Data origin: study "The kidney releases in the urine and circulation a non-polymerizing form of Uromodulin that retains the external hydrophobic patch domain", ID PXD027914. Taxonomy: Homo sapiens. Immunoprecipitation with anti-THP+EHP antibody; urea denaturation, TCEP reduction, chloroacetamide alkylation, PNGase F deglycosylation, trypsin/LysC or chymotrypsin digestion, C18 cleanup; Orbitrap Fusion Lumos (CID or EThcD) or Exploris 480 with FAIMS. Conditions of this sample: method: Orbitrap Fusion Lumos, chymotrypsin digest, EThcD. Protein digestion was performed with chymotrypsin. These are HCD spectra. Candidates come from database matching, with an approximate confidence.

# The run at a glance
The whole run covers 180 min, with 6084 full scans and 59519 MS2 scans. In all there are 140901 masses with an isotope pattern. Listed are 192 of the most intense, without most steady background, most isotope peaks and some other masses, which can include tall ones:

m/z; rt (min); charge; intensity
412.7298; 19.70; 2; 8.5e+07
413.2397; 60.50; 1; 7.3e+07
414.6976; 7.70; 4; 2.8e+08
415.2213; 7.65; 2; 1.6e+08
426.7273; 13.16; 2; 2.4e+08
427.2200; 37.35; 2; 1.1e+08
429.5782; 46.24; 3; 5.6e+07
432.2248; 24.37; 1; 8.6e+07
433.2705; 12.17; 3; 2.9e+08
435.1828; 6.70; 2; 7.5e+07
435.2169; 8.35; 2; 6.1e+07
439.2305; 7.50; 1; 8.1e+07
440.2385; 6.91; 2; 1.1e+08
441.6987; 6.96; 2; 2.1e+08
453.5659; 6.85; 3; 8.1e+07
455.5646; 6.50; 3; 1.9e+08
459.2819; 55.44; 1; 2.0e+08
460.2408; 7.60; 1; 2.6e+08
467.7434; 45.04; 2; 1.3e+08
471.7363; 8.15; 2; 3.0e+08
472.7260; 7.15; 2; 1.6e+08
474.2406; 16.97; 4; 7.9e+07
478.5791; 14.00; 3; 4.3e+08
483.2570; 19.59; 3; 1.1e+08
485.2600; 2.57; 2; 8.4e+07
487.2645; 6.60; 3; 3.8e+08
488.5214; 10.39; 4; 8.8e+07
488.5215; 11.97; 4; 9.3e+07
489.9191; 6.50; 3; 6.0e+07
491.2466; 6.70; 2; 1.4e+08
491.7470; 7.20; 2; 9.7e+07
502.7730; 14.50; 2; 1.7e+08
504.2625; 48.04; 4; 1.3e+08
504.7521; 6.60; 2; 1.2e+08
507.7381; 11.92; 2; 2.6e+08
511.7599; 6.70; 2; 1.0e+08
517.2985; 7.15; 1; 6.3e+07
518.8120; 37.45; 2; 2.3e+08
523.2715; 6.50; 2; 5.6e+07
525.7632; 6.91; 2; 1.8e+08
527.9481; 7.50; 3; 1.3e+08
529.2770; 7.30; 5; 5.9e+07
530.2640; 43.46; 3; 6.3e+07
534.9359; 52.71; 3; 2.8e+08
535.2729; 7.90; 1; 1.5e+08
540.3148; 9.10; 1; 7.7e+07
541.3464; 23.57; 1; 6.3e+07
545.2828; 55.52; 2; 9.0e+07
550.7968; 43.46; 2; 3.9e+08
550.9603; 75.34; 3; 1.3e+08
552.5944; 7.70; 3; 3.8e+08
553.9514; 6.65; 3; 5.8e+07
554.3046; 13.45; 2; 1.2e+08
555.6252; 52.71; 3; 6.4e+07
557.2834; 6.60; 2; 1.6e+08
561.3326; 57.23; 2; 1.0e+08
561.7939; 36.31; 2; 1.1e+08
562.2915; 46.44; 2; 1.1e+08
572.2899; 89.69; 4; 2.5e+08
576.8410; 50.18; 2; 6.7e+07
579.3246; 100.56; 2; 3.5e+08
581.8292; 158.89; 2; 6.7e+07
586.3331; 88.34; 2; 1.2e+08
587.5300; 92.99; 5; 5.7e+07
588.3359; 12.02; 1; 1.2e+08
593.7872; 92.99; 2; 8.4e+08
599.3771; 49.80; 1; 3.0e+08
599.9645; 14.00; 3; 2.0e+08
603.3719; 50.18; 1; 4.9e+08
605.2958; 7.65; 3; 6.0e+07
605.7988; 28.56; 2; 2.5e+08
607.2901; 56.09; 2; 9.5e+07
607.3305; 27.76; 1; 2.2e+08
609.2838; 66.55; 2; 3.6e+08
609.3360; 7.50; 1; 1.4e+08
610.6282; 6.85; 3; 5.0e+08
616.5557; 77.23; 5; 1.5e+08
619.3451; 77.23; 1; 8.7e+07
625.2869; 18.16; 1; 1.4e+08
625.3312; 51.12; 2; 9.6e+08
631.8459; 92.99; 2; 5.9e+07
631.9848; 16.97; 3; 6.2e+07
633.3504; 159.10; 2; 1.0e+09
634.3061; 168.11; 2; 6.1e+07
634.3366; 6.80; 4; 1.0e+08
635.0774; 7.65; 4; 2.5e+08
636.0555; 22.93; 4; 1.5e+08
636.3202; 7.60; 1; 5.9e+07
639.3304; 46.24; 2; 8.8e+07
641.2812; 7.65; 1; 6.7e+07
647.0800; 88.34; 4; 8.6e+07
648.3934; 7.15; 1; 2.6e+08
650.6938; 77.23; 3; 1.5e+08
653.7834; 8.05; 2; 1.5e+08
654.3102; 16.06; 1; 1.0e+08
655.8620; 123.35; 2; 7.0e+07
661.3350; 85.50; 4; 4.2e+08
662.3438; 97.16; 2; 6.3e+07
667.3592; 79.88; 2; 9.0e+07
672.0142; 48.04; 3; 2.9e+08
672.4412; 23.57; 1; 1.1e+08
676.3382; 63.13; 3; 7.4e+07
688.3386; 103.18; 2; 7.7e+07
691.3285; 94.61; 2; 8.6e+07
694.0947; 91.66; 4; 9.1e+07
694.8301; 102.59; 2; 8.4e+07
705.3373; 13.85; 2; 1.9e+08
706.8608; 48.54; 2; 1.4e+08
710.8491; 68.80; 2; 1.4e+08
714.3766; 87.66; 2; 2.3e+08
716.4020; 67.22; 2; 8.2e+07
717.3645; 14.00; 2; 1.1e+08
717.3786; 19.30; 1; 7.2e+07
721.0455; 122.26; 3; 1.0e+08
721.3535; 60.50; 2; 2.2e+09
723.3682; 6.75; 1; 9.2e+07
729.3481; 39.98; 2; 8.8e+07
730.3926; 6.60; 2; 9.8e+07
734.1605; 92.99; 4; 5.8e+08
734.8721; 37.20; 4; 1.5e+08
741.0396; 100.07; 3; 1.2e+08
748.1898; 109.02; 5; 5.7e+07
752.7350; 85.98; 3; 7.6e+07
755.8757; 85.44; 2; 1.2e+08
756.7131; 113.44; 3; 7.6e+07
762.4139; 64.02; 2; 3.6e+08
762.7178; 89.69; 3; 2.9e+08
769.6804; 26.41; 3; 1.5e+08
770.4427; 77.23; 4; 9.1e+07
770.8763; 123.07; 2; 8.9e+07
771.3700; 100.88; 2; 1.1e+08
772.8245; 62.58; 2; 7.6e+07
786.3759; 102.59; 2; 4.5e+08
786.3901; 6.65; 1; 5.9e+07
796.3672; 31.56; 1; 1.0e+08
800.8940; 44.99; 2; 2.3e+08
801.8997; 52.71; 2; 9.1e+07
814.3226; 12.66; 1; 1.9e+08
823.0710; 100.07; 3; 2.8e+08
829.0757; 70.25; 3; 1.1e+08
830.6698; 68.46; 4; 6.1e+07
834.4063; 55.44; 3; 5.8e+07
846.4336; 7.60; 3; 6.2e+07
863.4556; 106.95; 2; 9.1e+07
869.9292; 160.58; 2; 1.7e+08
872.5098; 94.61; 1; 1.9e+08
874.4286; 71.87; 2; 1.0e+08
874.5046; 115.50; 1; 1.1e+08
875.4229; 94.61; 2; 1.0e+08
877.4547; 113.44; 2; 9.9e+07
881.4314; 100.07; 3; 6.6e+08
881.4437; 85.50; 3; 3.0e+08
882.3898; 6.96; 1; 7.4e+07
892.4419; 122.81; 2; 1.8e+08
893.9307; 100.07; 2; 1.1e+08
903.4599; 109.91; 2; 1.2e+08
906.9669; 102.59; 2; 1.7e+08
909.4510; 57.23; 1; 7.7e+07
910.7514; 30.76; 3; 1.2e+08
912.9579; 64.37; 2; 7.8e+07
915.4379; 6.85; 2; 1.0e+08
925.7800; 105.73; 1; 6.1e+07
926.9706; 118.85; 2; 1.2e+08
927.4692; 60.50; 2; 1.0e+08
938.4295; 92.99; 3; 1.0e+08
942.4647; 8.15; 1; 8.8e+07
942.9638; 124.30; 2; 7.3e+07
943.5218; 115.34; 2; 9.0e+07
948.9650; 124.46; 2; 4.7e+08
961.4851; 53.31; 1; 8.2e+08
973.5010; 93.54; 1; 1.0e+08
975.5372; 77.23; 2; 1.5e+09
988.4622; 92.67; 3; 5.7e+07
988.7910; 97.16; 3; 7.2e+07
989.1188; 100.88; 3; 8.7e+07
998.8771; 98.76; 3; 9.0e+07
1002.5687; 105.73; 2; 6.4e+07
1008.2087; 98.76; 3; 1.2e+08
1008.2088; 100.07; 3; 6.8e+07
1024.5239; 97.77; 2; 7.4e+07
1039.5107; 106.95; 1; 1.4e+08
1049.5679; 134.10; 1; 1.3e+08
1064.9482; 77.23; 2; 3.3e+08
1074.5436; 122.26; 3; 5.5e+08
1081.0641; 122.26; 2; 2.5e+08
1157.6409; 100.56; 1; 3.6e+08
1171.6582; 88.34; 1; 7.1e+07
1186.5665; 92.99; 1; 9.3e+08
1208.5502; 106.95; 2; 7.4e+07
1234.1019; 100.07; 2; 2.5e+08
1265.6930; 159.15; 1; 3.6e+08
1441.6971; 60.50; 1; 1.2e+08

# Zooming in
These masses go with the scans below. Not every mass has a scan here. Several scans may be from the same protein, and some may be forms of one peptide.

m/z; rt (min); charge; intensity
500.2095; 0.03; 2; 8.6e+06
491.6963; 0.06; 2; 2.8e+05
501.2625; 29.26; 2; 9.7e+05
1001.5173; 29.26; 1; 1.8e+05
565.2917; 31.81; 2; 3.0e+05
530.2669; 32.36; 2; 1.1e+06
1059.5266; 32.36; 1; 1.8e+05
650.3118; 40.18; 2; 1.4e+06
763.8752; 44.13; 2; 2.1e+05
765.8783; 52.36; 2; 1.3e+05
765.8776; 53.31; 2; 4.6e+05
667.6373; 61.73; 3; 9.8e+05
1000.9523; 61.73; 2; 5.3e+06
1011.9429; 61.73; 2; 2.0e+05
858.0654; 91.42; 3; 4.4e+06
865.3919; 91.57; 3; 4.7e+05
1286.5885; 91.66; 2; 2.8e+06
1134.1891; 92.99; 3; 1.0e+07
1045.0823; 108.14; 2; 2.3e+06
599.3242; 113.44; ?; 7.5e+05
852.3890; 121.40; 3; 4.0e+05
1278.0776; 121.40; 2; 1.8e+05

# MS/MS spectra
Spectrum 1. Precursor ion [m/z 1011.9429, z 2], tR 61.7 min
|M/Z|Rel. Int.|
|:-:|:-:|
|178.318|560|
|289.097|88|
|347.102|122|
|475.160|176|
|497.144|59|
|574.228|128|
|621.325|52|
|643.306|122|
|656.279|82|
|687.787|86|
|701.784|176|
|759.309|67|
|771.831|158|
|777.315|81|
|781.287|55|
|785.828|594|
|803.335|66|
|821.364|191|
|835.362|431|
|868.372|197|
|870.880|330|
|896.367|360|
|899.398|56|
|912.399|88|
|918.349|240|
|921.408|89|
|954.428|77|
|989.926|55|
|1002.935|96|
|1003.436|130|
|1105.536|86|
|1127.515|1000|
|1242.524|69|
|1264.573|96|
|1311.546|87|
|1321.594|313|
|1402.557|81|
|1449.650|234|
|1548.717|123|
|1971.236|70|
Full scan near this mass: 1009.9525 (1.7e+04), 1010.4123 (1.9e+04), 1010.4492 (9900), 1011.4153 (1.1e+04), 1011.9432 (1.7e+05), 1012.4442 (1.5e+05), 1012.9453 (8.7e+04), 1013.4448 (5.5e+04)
Peak annotations: none
Peptide candidates: none found

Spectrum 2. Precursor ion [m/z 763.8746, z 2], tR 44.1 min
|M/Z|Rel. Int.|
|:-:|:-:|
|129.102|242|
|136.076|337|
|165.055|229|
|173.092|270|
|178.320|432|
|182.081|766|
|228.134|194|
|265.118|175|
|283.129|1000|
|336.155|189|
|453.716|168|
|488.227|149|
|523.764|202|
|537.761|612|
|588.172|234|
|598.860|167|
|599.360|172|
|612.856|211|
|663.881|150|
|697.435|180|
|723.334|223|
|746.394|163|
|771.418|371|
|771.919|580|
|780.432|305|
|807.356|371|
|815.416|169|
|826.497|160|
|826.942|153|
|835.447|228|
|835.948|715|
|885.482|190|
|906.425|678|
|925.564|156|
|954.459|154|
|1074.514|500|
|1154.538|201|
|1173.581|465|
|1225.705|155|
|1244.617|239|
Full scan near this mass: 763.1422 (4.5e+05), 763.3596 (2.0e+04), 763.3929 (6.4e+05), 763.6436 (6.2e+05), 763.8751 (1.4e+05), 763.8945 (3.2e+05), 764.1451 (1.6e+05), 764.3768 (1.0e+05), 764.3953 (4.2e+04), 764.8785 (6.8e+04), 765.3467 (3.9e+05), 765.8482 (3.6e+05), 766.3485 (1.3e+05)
Peak annotations: y2 (283.129), y1 (182.081), b9 (906.425), b11(2+) (537.761), b11 (1074.514), b12 (1173.581), imm(Y) (136.076), internal-AT (173.092), b13 (1244.617), b2 (228.134), y3-18 (336.155), y2-18 (265.118), b9(2+) (453.716), b8 (746.394)
Peptide candidates:
  VQGHPGGLC[Carbamidomethyl]PAVATY | high

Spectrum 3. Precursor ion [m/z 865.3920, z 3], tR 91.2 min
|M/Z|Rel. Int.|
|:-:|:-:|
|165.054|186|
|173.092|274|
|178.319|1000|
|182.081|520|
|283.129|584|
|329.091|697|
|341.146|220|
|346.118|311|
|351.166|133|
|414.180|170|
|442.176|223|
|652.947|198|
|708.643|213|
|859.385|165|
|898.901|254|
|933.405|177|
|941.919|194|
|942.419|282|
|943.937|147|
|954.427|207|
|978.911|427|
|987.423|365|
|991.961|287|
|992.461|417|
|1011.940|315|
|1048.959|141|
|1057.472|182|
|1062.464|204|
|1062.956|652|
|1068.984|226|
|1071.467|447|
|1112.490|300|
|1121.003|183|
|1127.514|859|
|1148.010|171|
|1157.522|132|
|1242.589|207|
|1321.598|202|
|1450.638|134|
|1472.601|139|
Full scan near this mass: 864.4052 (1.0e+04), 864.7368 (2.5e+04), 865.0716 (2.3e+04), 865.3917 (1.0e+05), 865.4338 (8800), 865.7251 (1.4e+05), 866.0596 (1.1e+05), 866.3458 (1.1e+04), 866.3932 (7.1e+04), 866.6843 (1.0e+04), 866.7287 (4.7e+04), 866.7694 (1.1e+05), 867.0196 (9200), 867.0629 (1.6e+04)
Peak annotations: none
Peptide candidates: unknown

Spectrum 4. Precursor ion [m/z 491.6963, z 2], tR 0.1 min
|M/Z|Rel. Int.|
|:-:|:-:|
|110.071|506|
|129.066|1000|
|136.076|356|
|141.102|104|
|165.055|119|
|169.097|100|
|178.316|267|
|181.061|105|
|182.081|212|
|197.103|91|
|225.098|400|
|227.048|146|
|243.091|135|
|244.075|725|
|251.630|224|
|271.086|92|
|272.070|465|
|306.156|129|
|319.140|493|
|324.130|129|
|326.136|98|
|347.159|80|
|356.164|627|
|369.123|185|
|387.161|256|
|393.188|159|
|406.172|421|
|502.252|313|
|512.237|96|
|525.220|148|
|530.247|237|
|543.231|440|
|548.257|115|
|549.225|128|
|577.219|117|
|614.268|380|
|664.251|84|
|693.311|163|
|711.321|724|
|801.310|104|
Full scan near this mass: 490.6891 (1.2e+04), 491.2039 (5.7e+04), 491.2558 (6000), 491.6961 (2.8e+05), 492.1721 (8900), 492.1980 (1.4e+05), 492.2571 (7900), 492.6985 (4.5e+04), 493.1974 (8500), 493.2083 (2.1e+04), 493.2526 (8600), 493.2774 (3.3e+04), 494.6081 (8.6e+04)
Peak annotations: a2 (244.075), y6 (711.321), y6(2+) (356.164), imm(H) (110.071), y2 (319.140), b2 (272.070), y4 (543.231), y3 (406.172), internal-HS (225.098), y5 (614.268), imm(Y) (136.076), internal-PAHSH (530.247), y1 (182.081), b3 (369.123), y6-18 (693.311), internal-PAHS (393.188), y4-18 (525.220), internal-PAH (306.156), a5 (549.225), b5 (577.219), internal-PA-28 (141.102), b7 (801.310), internal-PA (169.097), internal-HS-28 (197.103), b6 (664.251), y6-18(2+) (347.159)
Peptide candidates:
  [Gln->pyro-Glu]-QC[Carbamidomethyl]PAHSHY | high

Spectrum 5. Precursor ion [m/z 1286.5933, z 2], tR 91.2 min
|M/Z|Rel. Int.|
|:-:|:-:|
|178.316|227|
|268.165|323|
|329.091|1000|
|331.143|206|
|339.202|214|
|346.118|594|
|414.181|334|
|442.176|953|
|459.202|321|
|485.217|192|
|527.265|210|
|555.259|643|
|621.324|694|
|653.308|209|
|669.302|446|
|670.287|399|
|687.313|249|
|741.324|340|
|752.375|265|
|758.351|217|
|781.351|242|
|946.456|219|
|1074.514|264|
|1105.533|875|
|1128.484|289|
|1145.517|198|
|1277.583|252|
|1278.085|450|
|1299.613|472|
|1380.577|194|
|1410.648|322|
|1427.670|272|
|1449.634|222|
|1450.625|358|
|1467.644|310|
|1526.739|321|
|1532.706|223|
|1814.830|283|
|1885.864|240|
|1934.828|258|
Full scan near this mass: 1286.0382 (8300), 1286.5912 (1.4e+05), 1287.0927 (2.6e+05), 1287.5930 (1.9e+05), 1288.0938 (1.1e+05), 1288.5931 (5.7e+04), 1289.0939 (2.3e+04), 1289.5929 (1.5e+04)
Peak annotations: b3-17 (329.091), b4-17 (442.176), y11 (1105.533), y6 (621.324), b5-17 (555.259), b3 (346.118), y13 (1299.613), prec-17(2+) (1278.085), b6-18 (669.302), b6-17 (670.287), b13-17 (1450.625), b7-17 (741.324), internal-PAV (268.165), y14-17 (1410.648), y15 (1526.739), b4 (459.202), b13 (1467.644), b10-17 (1128.484), y17 (1814.830), y14 (1427.670), b18-17 (1934.828), prec-18(2+) (1277.583), b6 (687.313), y7 (781.351), y18 (1885.864), b13-18 (1449.634), b7 (758.351), internal-PAVA (339.202), internal-GC[Carbamidomethyl]L (331.143), b10 (1145.517), internal-PGGLC[Carbamidomethyl] (485.217)
Peptide candidates:
  QGC[Carbamidomethyl]LLDAC[Carbamidomethyl]QVQGHPGGLC[Carbamidomethyl]PAVATY | fairly high

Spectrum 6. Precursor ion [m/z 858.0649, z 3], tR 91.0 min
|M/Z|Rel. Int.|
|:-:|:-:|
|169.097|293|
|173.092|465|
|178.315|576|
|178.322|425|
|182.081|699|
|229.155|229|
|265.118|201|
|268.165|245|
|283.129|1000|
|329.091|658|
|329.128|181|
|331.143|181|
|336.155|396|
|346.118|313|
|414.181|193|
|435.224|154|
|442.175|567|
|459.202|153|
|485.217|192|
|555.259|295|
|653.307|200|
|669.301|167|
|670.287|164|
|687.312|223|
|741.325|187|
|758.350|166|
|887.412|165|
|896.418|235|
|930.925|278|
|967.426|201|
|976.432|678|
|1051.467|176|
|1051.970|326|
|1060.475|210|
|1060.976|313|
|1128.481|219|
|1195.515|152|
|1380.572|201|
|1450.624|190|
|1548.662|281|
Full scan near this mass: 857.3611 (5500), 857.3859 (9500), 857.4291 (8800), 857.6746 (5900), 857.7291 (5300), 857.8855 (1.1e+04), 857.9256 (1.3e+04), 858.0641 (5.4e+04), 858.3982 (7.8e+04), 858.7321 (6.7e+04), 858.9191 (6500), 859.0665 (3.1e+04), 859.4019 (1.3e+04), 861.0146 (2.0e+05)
The same neutral mass as scan 5, in a different charge state and at about the same time. Recurring here: that scan's b3, b4, b6 and b7.
Peak annotations: y2 (283.129), y1 (182.081), b18(2+) (976.432), b3-17 (329.091), b4-17 (442.175), internal-AT (173.092), y3-18 (336.155), b20-17(2+) (1051.970), b20(2+) M+1 (1060.976), b3 (346.118), b5-17 (555.259), internal-PA (169.097), internal-PAV (268.165), b17(2+) (896.418), b6 (687.312), b10-17 (1128.481), b20(2+) (1060.475), y2-18 (265.118), b18-18(2+) (967.426), internal-PGGLC[Carbamidomethyl] (485.217), b13-17 (1450.624), b7-17 (741.325), internal-C[Carbamidomethyl]PA (329.128), internal-GC[Carbamidomethyl]L (331.143), b20-18(2+) (1051.467), b6-18 (669.301), b7 (758.350), b17-18(2+) (887.412), b6-17 (670.287), y4-18 (435.224), b4 (459.202)
Peptide candidates:
  QGC[Carbamidomethyl]LLDAC[Carbamidomethyl]QVQGHPGGLC[Carbamidomethyl]PAVATY | fairly high

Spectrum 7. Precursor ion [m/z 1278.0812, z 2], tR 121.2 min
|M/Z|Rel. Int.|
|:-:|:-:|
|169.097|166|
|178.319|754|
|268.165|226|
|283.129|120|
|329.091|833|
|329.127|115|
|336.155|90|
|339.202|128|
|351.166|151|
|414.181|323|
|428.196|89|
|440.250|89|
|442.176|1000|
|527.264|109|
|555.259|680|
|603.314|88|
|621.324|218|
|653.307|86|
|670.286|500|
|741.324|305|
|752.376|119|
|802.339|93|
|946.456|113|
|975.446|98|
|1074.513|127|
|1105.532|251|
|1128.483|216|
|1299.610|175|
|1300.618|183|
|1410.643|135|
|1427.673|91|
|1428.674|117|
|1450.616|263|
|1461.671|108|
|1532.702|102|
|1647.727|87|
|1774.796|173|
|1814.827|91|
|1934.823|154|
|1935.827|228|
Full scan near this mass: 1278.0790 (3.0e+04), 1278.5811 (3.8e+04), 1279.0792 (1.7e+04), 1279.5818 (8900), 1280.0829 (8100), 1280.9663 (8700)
Against scan 5, this peptide measures about 17.02 Da lighter. The peaks in common include scan 5's y6, y11, y13, y14 and y17. Shifted by that mass: scan 5's b3 to 329.091, b4 to 442.176, b6 to 670.286, b7 to 741.324, b10 to 1128.483.
Peak annotations: b4 (442.176), b3 (329.091), b5 (555.259), b6 (670.286), a4 (414.181), b7 (741.324), b13 (1450.616), y11 (1105.532), b18 M+1 (1935.827), internal-PAV (268.165), y6 (621.324), b10 (1128.483), y13 M+1 (1300.618), y13 (1299.610), b17 (1774.796), internal-PA (169.097), b18 (1934.823), y14-17 (1410.643), internal-PAVA (339.202), y2 (283.129), y14 M+1 (1428.674), internal-C[Carbamidomethyl]PA (329.127), a5 (527.264), y17 (1814.827), y14 (1427.673), y3-18 (336.155), internal-GLC[Carbamidomethyl]P (428.196), internal-PAVAT (440.250), y6-18 (603.314)
Peptide candidates:
  [Gln->pyro-Glu]-QGC[Carbamidomethyl]LLDAC[Carbamidomethyl]QVQGHPGGLC[Carbamidomethyl]PAVATY | fairly high

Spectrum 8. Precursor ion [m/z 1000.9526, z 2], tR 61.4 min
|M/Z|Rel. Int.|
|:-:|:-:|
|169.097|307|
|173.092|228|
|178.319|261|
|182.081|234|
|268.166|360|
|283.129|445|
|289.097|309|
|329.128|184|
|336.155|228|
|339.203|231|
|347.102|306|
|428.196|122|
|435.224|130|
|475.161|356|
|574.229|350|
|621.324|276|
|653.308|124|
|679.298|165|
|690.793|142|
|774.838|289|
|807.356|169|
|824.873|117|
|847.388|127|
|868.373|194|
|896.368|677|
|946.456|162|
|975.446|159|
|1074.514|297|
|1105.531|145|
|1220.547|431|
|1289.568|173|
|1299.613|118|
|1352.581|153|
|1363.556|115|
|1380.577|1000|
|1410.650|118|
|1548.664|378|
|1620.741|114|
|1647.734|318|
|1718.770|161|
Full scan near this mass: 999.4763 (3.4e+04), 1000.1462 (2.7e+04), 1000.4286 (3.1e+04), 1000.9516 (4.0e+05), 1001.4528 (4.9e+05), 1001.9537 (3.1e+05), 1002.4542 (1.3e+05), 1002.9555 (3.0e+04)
Relative to scan 2, the neutral mass is about 474.16 Da heavier. Shared peaks include that scan's y1 and y2. Moved by the same mass, divided by the ion's charge: that scan's b8 to 1220.547 (b12 here), b9 to 1380.577 (b13 here), b9(2+) to 690.793 (b13(2+) here), b11 to 1548.664 (b15 here), b11(2+) to 774.838 (b15(2+) here).
Peak annotations: b13 (1380.577), b8 (896.368), y2 (283.129), b12 (1220.547), b15 (1548.664), internal-PAV (268.166), b4 (475.161), b5 (574.229), b16 (1647.734), internal-C[Carbamidomethyl]Q (289.097), internal-PA (169.097), b3 (347.102), b15(2+) (774.838), y6 (621.324), y1 (182.081), internal-PAVA (339.203), y3-18 (336.155), internal-AT (173.092), a8 (868.373), internal-C[Carbamidomethyl]PA (329.128), b17 (1718.770), a13 (1352.581), y11 (1105.531), b13(2+) (690.793), y4-18 (435.224), internal-GLC[Carbamidomethyl]P (428.196), y13 (1299.613), y14-17 (1410.650), b13-17 (1363.556)
Peptide candidates:
  DAC[Carbamidomethyl]QVQGHPGGLC[Carbamidomethyl]PAVATY | high

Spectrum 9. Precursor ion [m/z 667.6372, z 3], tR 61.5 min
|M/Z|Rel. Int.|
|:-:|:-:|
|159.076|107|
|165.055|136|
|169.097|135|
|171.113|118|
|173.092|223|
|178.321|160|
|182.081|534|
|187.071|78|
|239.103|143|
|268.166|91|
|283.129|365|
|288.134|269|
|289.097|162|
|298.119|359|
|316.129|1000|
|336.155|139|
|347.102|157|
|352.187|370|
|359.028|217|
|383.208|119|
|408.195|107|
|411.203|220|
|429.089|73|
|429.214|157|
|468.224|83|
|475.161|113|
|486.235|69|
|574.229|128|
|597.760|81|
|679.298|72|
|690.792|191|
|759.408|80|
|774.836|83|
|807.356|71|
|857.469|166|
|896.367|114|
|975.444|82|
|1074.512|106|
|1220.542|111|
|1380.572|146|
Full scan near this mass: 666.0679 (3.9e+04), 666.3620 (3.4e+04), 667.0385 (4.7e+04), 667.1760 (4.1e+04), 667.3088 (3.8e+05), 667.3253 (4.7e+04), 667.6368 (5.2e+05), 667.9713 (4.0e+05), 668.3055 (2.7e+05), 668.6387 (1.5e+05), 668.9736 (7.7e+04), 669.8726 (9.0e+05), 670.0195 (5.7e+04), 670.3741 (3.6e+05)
Same neutral mass as scan 8, at another charge and at about the same time. Recurring here: that scan's b5, b8, b12, b13, b13(2+), b15(2+), y1 and y2.
Peak annotations: y1 (182.081), y2 (283.129), b13(2+) (690.792), b3 (347.102), b13 (1380.572), y3-18 (336.155), b5 (574.229), b8 (896.367), b4 (475.161), b12 (1220.542), a2 (159.076), internal-PAV (268.166), b15(2+) (774.836), b2 (187.071)
Peptide candidates:
  DAC[Carbamidomethyl]QVQGHPGGLC[Carbamidomethyl]PAVATY | high

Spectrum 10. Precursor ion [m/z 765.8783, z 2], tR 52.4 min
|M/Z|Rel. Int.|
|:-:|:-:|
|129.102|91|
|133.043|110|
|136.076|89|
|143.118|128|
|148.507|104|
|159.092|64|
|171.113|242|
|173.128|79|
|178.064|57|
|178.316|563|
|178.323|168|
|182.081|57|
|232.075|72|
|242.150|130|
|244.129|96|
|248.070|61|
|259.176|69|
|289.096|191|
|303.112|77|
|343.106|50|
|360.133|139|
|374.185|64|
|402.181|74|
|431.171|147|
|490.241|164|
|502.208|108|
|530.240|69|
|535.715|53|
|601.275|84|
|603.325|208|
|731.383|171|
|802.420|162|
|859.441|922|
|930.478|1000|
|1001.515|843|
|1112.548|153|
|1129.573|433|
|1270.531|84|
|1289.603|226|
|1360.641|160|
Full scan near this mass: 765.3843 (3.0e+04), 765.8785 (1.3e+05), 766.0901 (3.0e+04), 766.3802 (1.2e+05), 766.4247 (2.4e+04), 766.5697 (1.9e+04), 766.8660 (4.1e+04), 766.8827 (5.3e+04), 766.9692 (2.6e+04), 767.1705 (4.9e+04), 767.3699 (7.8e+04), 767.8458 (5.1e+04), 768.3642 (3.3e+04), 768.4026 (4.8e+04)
Peak annotations: y8 (930.478), y7 (859.441), y9 (1001.515), y10 (1129.573), b2 (171.113), y11 (1289.603), y4 (603.325), internal-C[Carbamidomethyl]Q (289.096), y5 (731.383), y3 (490.241), y6 (802.420), y12 (1360.641), y10-17 (1112.548), internal-AAC[Carbamidomethyl]Q (431.171), internal-AC[Carbamidomethyl]Q (360.133), b3 (242.150), a2 (143.118), imm(C(cam)) (133.043), b6 (601.275), internal-AAC[Carbamidomethyl] (303.112), b4 (402.181), internal-AC[Carbamidomethyl] (232.075), b5 (530.240), imm(W) (159.092), a4 (374.185)
Peptide candidates:
  VAAC[Carbamidomethyl]QAAGAQLREW | high

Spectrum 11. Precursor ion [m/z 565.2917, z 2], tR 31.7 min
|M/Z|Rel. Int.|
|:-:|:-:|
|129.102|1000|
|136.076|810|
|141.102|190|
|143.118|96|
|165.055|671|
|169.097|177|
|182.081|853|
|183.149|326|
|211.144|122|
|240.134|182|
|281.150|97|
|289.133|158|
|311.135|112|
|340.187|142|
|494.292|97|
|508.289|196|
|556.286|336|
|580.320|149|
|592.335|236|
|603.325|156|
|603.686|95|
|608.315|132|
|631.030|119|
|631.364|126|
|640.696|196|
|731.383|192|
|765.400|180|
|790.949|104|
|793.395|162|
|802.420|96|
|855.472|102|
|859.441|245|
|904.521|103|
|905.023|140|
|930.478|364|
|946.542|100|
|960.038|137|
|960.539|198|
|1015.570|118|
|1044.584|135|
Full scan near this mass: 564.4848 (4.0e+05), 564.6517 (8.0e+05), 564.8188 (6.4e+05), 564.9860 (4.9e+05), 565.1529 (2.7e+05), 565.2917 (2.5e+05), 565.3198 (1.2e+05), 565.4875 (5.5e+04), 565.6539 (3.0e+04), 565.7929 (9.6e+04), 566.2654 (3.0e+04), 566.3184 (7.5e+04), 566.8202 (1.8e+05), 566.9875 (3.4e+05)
Against scan 10, this peptide measures about 401.17 Da lighter. The peaks in common include that scan's y4, y5, y6, y7 and y8.
Peak annotations: y8 (930.478), prec-18(2+) (556.286), y7 (859.441), y5 (731.383), y4 (603.325), b4-17 (311.135), y6 (802.420)
Peptide candidates:
  QAAGAQLREW | high

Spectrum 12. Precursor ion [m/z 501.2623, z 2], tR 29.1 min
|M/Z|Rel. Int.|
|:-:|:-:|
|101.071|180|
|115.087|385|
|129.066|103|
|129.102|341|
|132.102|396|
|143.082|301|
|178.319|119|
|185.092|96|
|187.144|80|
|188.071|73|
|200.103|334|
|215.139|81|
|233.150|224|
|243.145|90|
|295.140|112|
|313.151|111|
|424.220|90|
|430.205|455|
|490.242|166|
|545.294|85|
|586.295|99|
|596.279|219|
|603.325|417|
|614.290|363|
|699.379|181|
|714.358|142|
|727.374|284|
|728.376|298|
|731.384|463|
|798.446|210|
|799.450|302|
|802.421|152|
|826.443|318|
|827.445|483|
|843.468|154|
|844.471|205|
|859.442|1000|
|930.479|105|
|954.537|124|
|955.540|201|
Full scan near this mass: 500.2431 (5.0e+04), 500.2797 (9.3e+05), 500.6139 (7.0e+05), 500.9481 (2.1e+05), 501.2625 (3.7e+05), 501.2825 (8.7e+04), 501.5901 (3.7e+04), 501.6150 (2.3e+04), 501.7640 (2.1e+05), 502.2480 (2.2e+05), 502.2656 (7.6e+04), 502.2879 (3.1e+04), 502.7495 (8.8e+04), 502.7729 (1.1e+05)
Against scan 11, this peptide measures about 128.06 Da lighter. Shared peaks include scan 11's y4, y5, y6, y7 and y8.
Peak annotations: y7 (859.442), y5 (731.384), y4 (603.325), a2 (115.087), b3 (200.103), b2 (143.082), imm(Q) (101.071), y3 (490.242), y6 (802.421), y5-17 (714.358), y8 (930.479), y4-17 (586.295)
Peptide candidates:
  AAGAQLREW | high

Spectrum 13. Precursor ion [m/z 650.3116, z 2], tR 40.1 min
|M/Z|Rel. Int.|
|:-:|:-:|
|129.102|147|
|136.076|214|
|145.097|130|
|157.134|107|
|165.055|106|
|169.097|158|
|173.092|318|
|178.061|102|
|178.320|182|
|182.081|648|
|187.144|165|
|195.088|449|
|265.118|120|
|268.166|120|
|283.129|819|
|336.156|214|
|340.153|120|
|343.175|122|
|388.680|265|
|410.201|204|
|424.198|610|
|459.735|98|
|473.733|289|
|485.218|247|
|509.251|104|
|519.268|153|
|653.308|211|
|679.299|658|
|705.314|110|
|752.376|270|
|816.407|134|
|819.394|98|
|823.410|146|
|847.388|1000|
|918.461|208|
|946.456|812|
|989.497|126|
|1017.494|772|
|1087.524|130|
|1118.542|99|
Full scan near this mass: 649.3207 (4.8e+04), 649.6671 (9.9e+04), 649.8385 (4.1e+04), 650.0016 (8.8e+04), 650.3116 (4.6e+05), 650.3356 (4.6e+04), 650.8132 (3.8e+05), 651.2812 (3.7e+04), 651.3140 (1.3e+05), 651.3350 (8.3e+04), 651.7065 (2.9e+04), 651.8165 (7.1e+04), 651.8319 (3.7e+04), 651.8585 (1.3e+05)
Against scan 2, the neutral mass is about 227.13 Da lighter. Recurring here: that scan's y1 and y2. Moved by the same mass, divided by the ion's charge: that scan's b8 to 519.268 (b6 here), b9 to 679.299 (b7 here), b9(2+) to 340.153 (b7(2+) here), b11 to 847.388 (b9 here), b11(2+) to 424.198 (b9(2+) here).
Peak annotations: b9 (847.388), y2 (283.129), b10 (946.456), b11 (1017.494), b7 (679.299), y1 (182.081), b9(2+) (424.198), b2 (195.088), internal-AT (173.092), b10(2+) (473.733), b8(2+) (388.680), internal-PGGLC[Carbamidomethyl] (485.218), imm(Y) (136.076), y3-18 (336.156), a10 (918.461), internal-PA (169.097), b6 (519.268), internal-AT-28 (145.097), y11-18 (1087.524), a11 (989.497), y2-18 (265.118), b7(2+) (340.153), internal-PAV (268.166), b11(2+) (509.251), b12 (1118.542), a9 (819.394)
Peptide candidates:
  GHPGGLC[Carbamidomethyl]PAVATY | high

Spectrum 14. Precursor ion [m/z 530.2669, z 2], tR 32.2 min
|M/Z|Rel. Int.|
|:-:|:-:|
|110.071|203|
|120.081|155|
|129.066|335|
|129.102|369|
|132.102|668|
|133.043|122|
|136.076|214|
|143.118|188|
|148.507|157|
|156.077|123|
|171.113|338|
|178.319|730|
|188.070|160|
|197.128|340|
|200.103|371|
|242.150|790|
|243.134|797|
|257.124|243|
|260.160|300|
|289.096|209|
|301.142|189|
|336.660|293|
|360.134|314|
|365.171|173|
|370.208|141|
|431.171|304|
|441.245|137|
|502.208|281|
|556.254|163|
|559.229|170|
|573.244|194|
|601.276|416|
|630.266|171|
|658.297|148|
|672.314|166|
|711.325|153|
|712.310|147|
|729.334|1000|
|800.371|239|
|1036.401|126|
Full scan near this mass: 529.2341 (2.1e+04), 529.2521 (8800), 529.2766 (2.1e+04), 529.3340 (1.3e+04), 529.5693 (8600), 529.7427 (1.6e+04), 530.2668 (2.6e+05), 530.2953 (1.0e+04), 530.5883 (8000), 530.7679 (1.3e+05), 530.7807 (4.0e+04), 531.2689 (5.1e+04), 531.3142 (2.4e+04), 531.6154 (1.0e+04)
Against scan 10, this peptide measures about 471.22 Da lighter. Shared peaks include scan 10's b2, b3 and b6. Shifted by that mass: that scan's y4 to 132.102 (y1 here), y5 to 260.160 (y2 here).
Peak annotations: b8 (729.334), y2-17 (243.134), b3 (242.150), y1 (132.102), b6 (601.276), internal-QA (200.103), b2 (171.113), internal-AG (129.066), internal-AC[Carbamidomethyl]Q (360.134), internal-AAC[Carbamidomethyl]Q (431.171), y2 (260.160), internal-GAQ (257.124), b9 (800.371), internal-C[Carbamidomethyl]Q (289.096), a2 (143.118), b7 (672.314), b8-18 (711.325), b8-17 (712.310), y4-18 (370.208), imm(C(cam)) (133.043)
Peptide candidates:
  VAAC[Carbamidomethyl]QAAGAQL | high

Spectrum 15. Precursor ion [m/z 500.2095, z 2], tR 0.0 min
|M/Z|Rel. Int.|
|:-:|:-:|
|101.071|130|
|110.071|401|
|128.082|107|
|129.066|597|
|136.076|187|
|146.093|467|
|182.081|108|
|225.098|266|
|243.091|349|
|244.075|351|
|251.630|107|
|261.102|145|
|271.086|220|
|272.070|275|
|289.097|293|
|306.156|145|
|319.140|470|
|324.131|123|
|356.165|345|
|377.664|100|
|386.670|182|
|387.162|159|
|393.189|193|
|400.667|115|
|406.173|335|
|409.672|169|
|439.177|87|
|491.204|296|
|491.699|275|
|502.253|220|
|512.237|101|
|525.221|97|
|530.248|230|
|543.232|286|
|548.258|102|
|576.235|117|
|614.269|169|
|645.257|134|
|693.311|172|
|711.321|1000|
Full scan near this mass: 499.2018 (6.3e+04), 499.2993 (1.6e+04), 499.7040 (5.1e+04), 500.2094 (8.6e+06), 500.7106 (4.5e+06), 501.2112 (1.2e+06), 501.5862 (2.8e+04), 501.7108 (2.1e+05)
Relative to scan 4, this peptide measures about 17.03 Da heavier. The peaks in common include scan 4's y1, y2, y3, y4, y5, y6 and y6(2+). Moved by the same mass: that scan's b2 to 289.097.
Peak annotations: y6 (711.321), y2 (319.140), imm(H) (110.071), y6(2+) (356.165), y3 (406.173), prec-18(2+) (491.204), b2 (289.097), y4 (543.232), b2-17 (272.070), prec-17(2+) (491.699), internal-HS (225.098), internal-PAHSH (530.248), b2-18 (271.086), internal-PAHS (393.189), imm(Y) (136.076), y6-18 (693.311), y5 (614.269), b7(2+) (409.672), internal-PAH (306.156), a2 (261.102), a1 (101.071), b5-18 (576.235), b7-18(2+) (400.667), y1 (182.081), y4-18 (525.221), b4-18 (439.177)
Peptide candidates:
  QC[Carbamidomethyl]PAHSHY | high

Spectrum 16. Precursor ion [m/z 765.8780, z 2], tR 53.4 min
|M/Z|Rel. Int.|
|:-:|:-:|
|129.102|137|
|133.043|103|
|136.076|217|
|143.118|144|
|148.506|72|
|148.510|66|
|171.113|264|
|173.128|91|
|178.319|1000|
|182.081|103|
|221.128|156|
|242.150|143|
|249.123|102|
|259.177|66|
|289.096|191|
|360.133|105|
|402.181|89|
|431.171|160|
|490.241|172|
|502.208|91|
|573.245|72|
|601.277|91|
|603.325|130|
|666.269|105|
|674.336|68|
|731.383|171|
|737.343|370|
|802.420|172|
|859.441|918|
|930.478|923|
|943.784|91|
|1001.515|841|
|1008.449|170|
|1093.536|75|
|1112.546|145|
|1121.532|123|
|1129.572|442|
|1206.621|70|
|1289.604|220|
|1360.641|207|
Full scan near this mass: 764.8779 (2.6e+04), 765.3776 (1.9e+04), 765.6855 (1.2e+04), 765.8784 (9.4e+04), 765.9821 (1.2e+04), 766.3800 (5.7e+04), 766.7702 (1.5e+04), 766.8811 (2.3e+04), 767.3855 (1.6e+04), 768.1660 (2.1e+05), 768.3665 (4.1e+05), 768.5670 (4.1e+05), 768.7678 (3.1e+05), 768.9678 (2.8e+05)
Same precursor as scan 10. The peaks in common include that scan's y5, y6, y7, y8, y9, y10, y11 and y12.
Peak annotations: y8 (930.478), y7 (859.441), y9 (1001.515), y10 (1129.572), b2 (171.113), y11 (1289.604), y12 (1360.641), internal-C[Carbamidomethyl]Q (289.096), y6 (802.420), y3 (490.241), y5 (731.383), internal-AAC[Carbamidomethyl]Q (431.171), y10-17 (1112.546), a2 (143.118), b3 (242.150), y4 (603.325), internal-AC[Carbamidomethyl]Q (360.133), imm(C(cam)) (133.043), b6 (601.277), b4 (402.181)
Peptide candidates:
  VAAC[Carbamidomethyl]QAAGAQLREW | high

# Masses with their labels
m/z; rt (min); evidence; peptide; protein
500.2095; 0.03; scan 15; QC[Carbamidomethyl]PAHSHY; FCGBP
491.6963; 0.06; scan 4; [Gln->pyro-Glu]-QC[Carbamidomethyl]PAHSHY; FCGBP
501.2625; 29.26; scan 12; AAGAQLREW; FCGBP
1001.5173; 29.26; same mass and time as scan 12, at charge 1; AAGAQLREW; FCGBP
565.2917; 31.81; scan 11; QAAGAQLREW; FCGBP
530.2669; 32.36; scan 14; VAAC[Carbamidomethyl]QAAGAQL; FCGBP
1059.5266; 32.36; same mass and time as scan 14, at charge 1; VAAC[Carbamidomethyl]QAAGAQL; FCGBP
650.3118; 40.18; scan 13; GHPGGLC[Carbamidomethyl]PAVATY; FCGBP
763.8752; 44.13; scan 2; VQGHPGGLC[Carbamidomethyl]PAVATY; FCGBP
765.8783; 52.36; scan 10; VAAC[Carbamidomethyl]QAAGAQLREW; FCGBP
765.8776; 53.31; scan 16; VAAC[Carbamidomethyl]QAAGAQLREW; FCGBP
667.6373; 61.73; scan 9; DAC[Carbamidomethyl]QVQGHPGGLC[Carbamidomethyl]PAVATY; FCGBP
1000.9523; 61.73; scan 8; DAC[Carbamidomethyl]QVQGHPGGLC[Carbamidomethyl]PAVATY; FCGBP
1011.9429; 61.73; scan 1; no label; -
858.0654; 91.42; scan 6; QGC[Carbamidomethyl]LLDAC[Carbamidomethyl]QVQGHPGGLC[Carbamidomethyl]PAVATY; FCGBP
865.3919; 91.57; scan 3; no label; -
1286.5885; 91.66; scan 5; QGC[Carbamidomethyl]LLDAC[Carbamidomethyl]QVQGHPGGLC[Carbamidomethyl]PAVATY; FCGBP
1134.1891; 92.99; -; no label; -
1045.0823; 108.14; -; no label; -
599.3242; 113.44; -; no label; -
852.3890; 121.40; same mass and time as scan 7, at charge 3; [Gln->pyro-Glu]-QGC[Carbamidomethyl]LLDAC[Carbamidomethyl]QVQGHPGGLC[Carbamidomethyl]PAVATY; FCGBP
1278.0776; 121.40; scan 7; [Gln->pyro-Glu]-QGC[Carbamidomethyl]LLDAC[Carbamidomethyl]QVQGHPGGLC[Carbamidomethyl]PAVATY; FCGBP

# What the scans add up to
- Scans 2, 4, 5, 6, 7, 8, 9, 10, 11, 12, 13, 14, 15 and 16: 9 peptides of IgGFc-binding protein (FCGBP, Q9Y6R7). These scans cover residues 2290-2327 and 2336-2343 of its 5405 residues.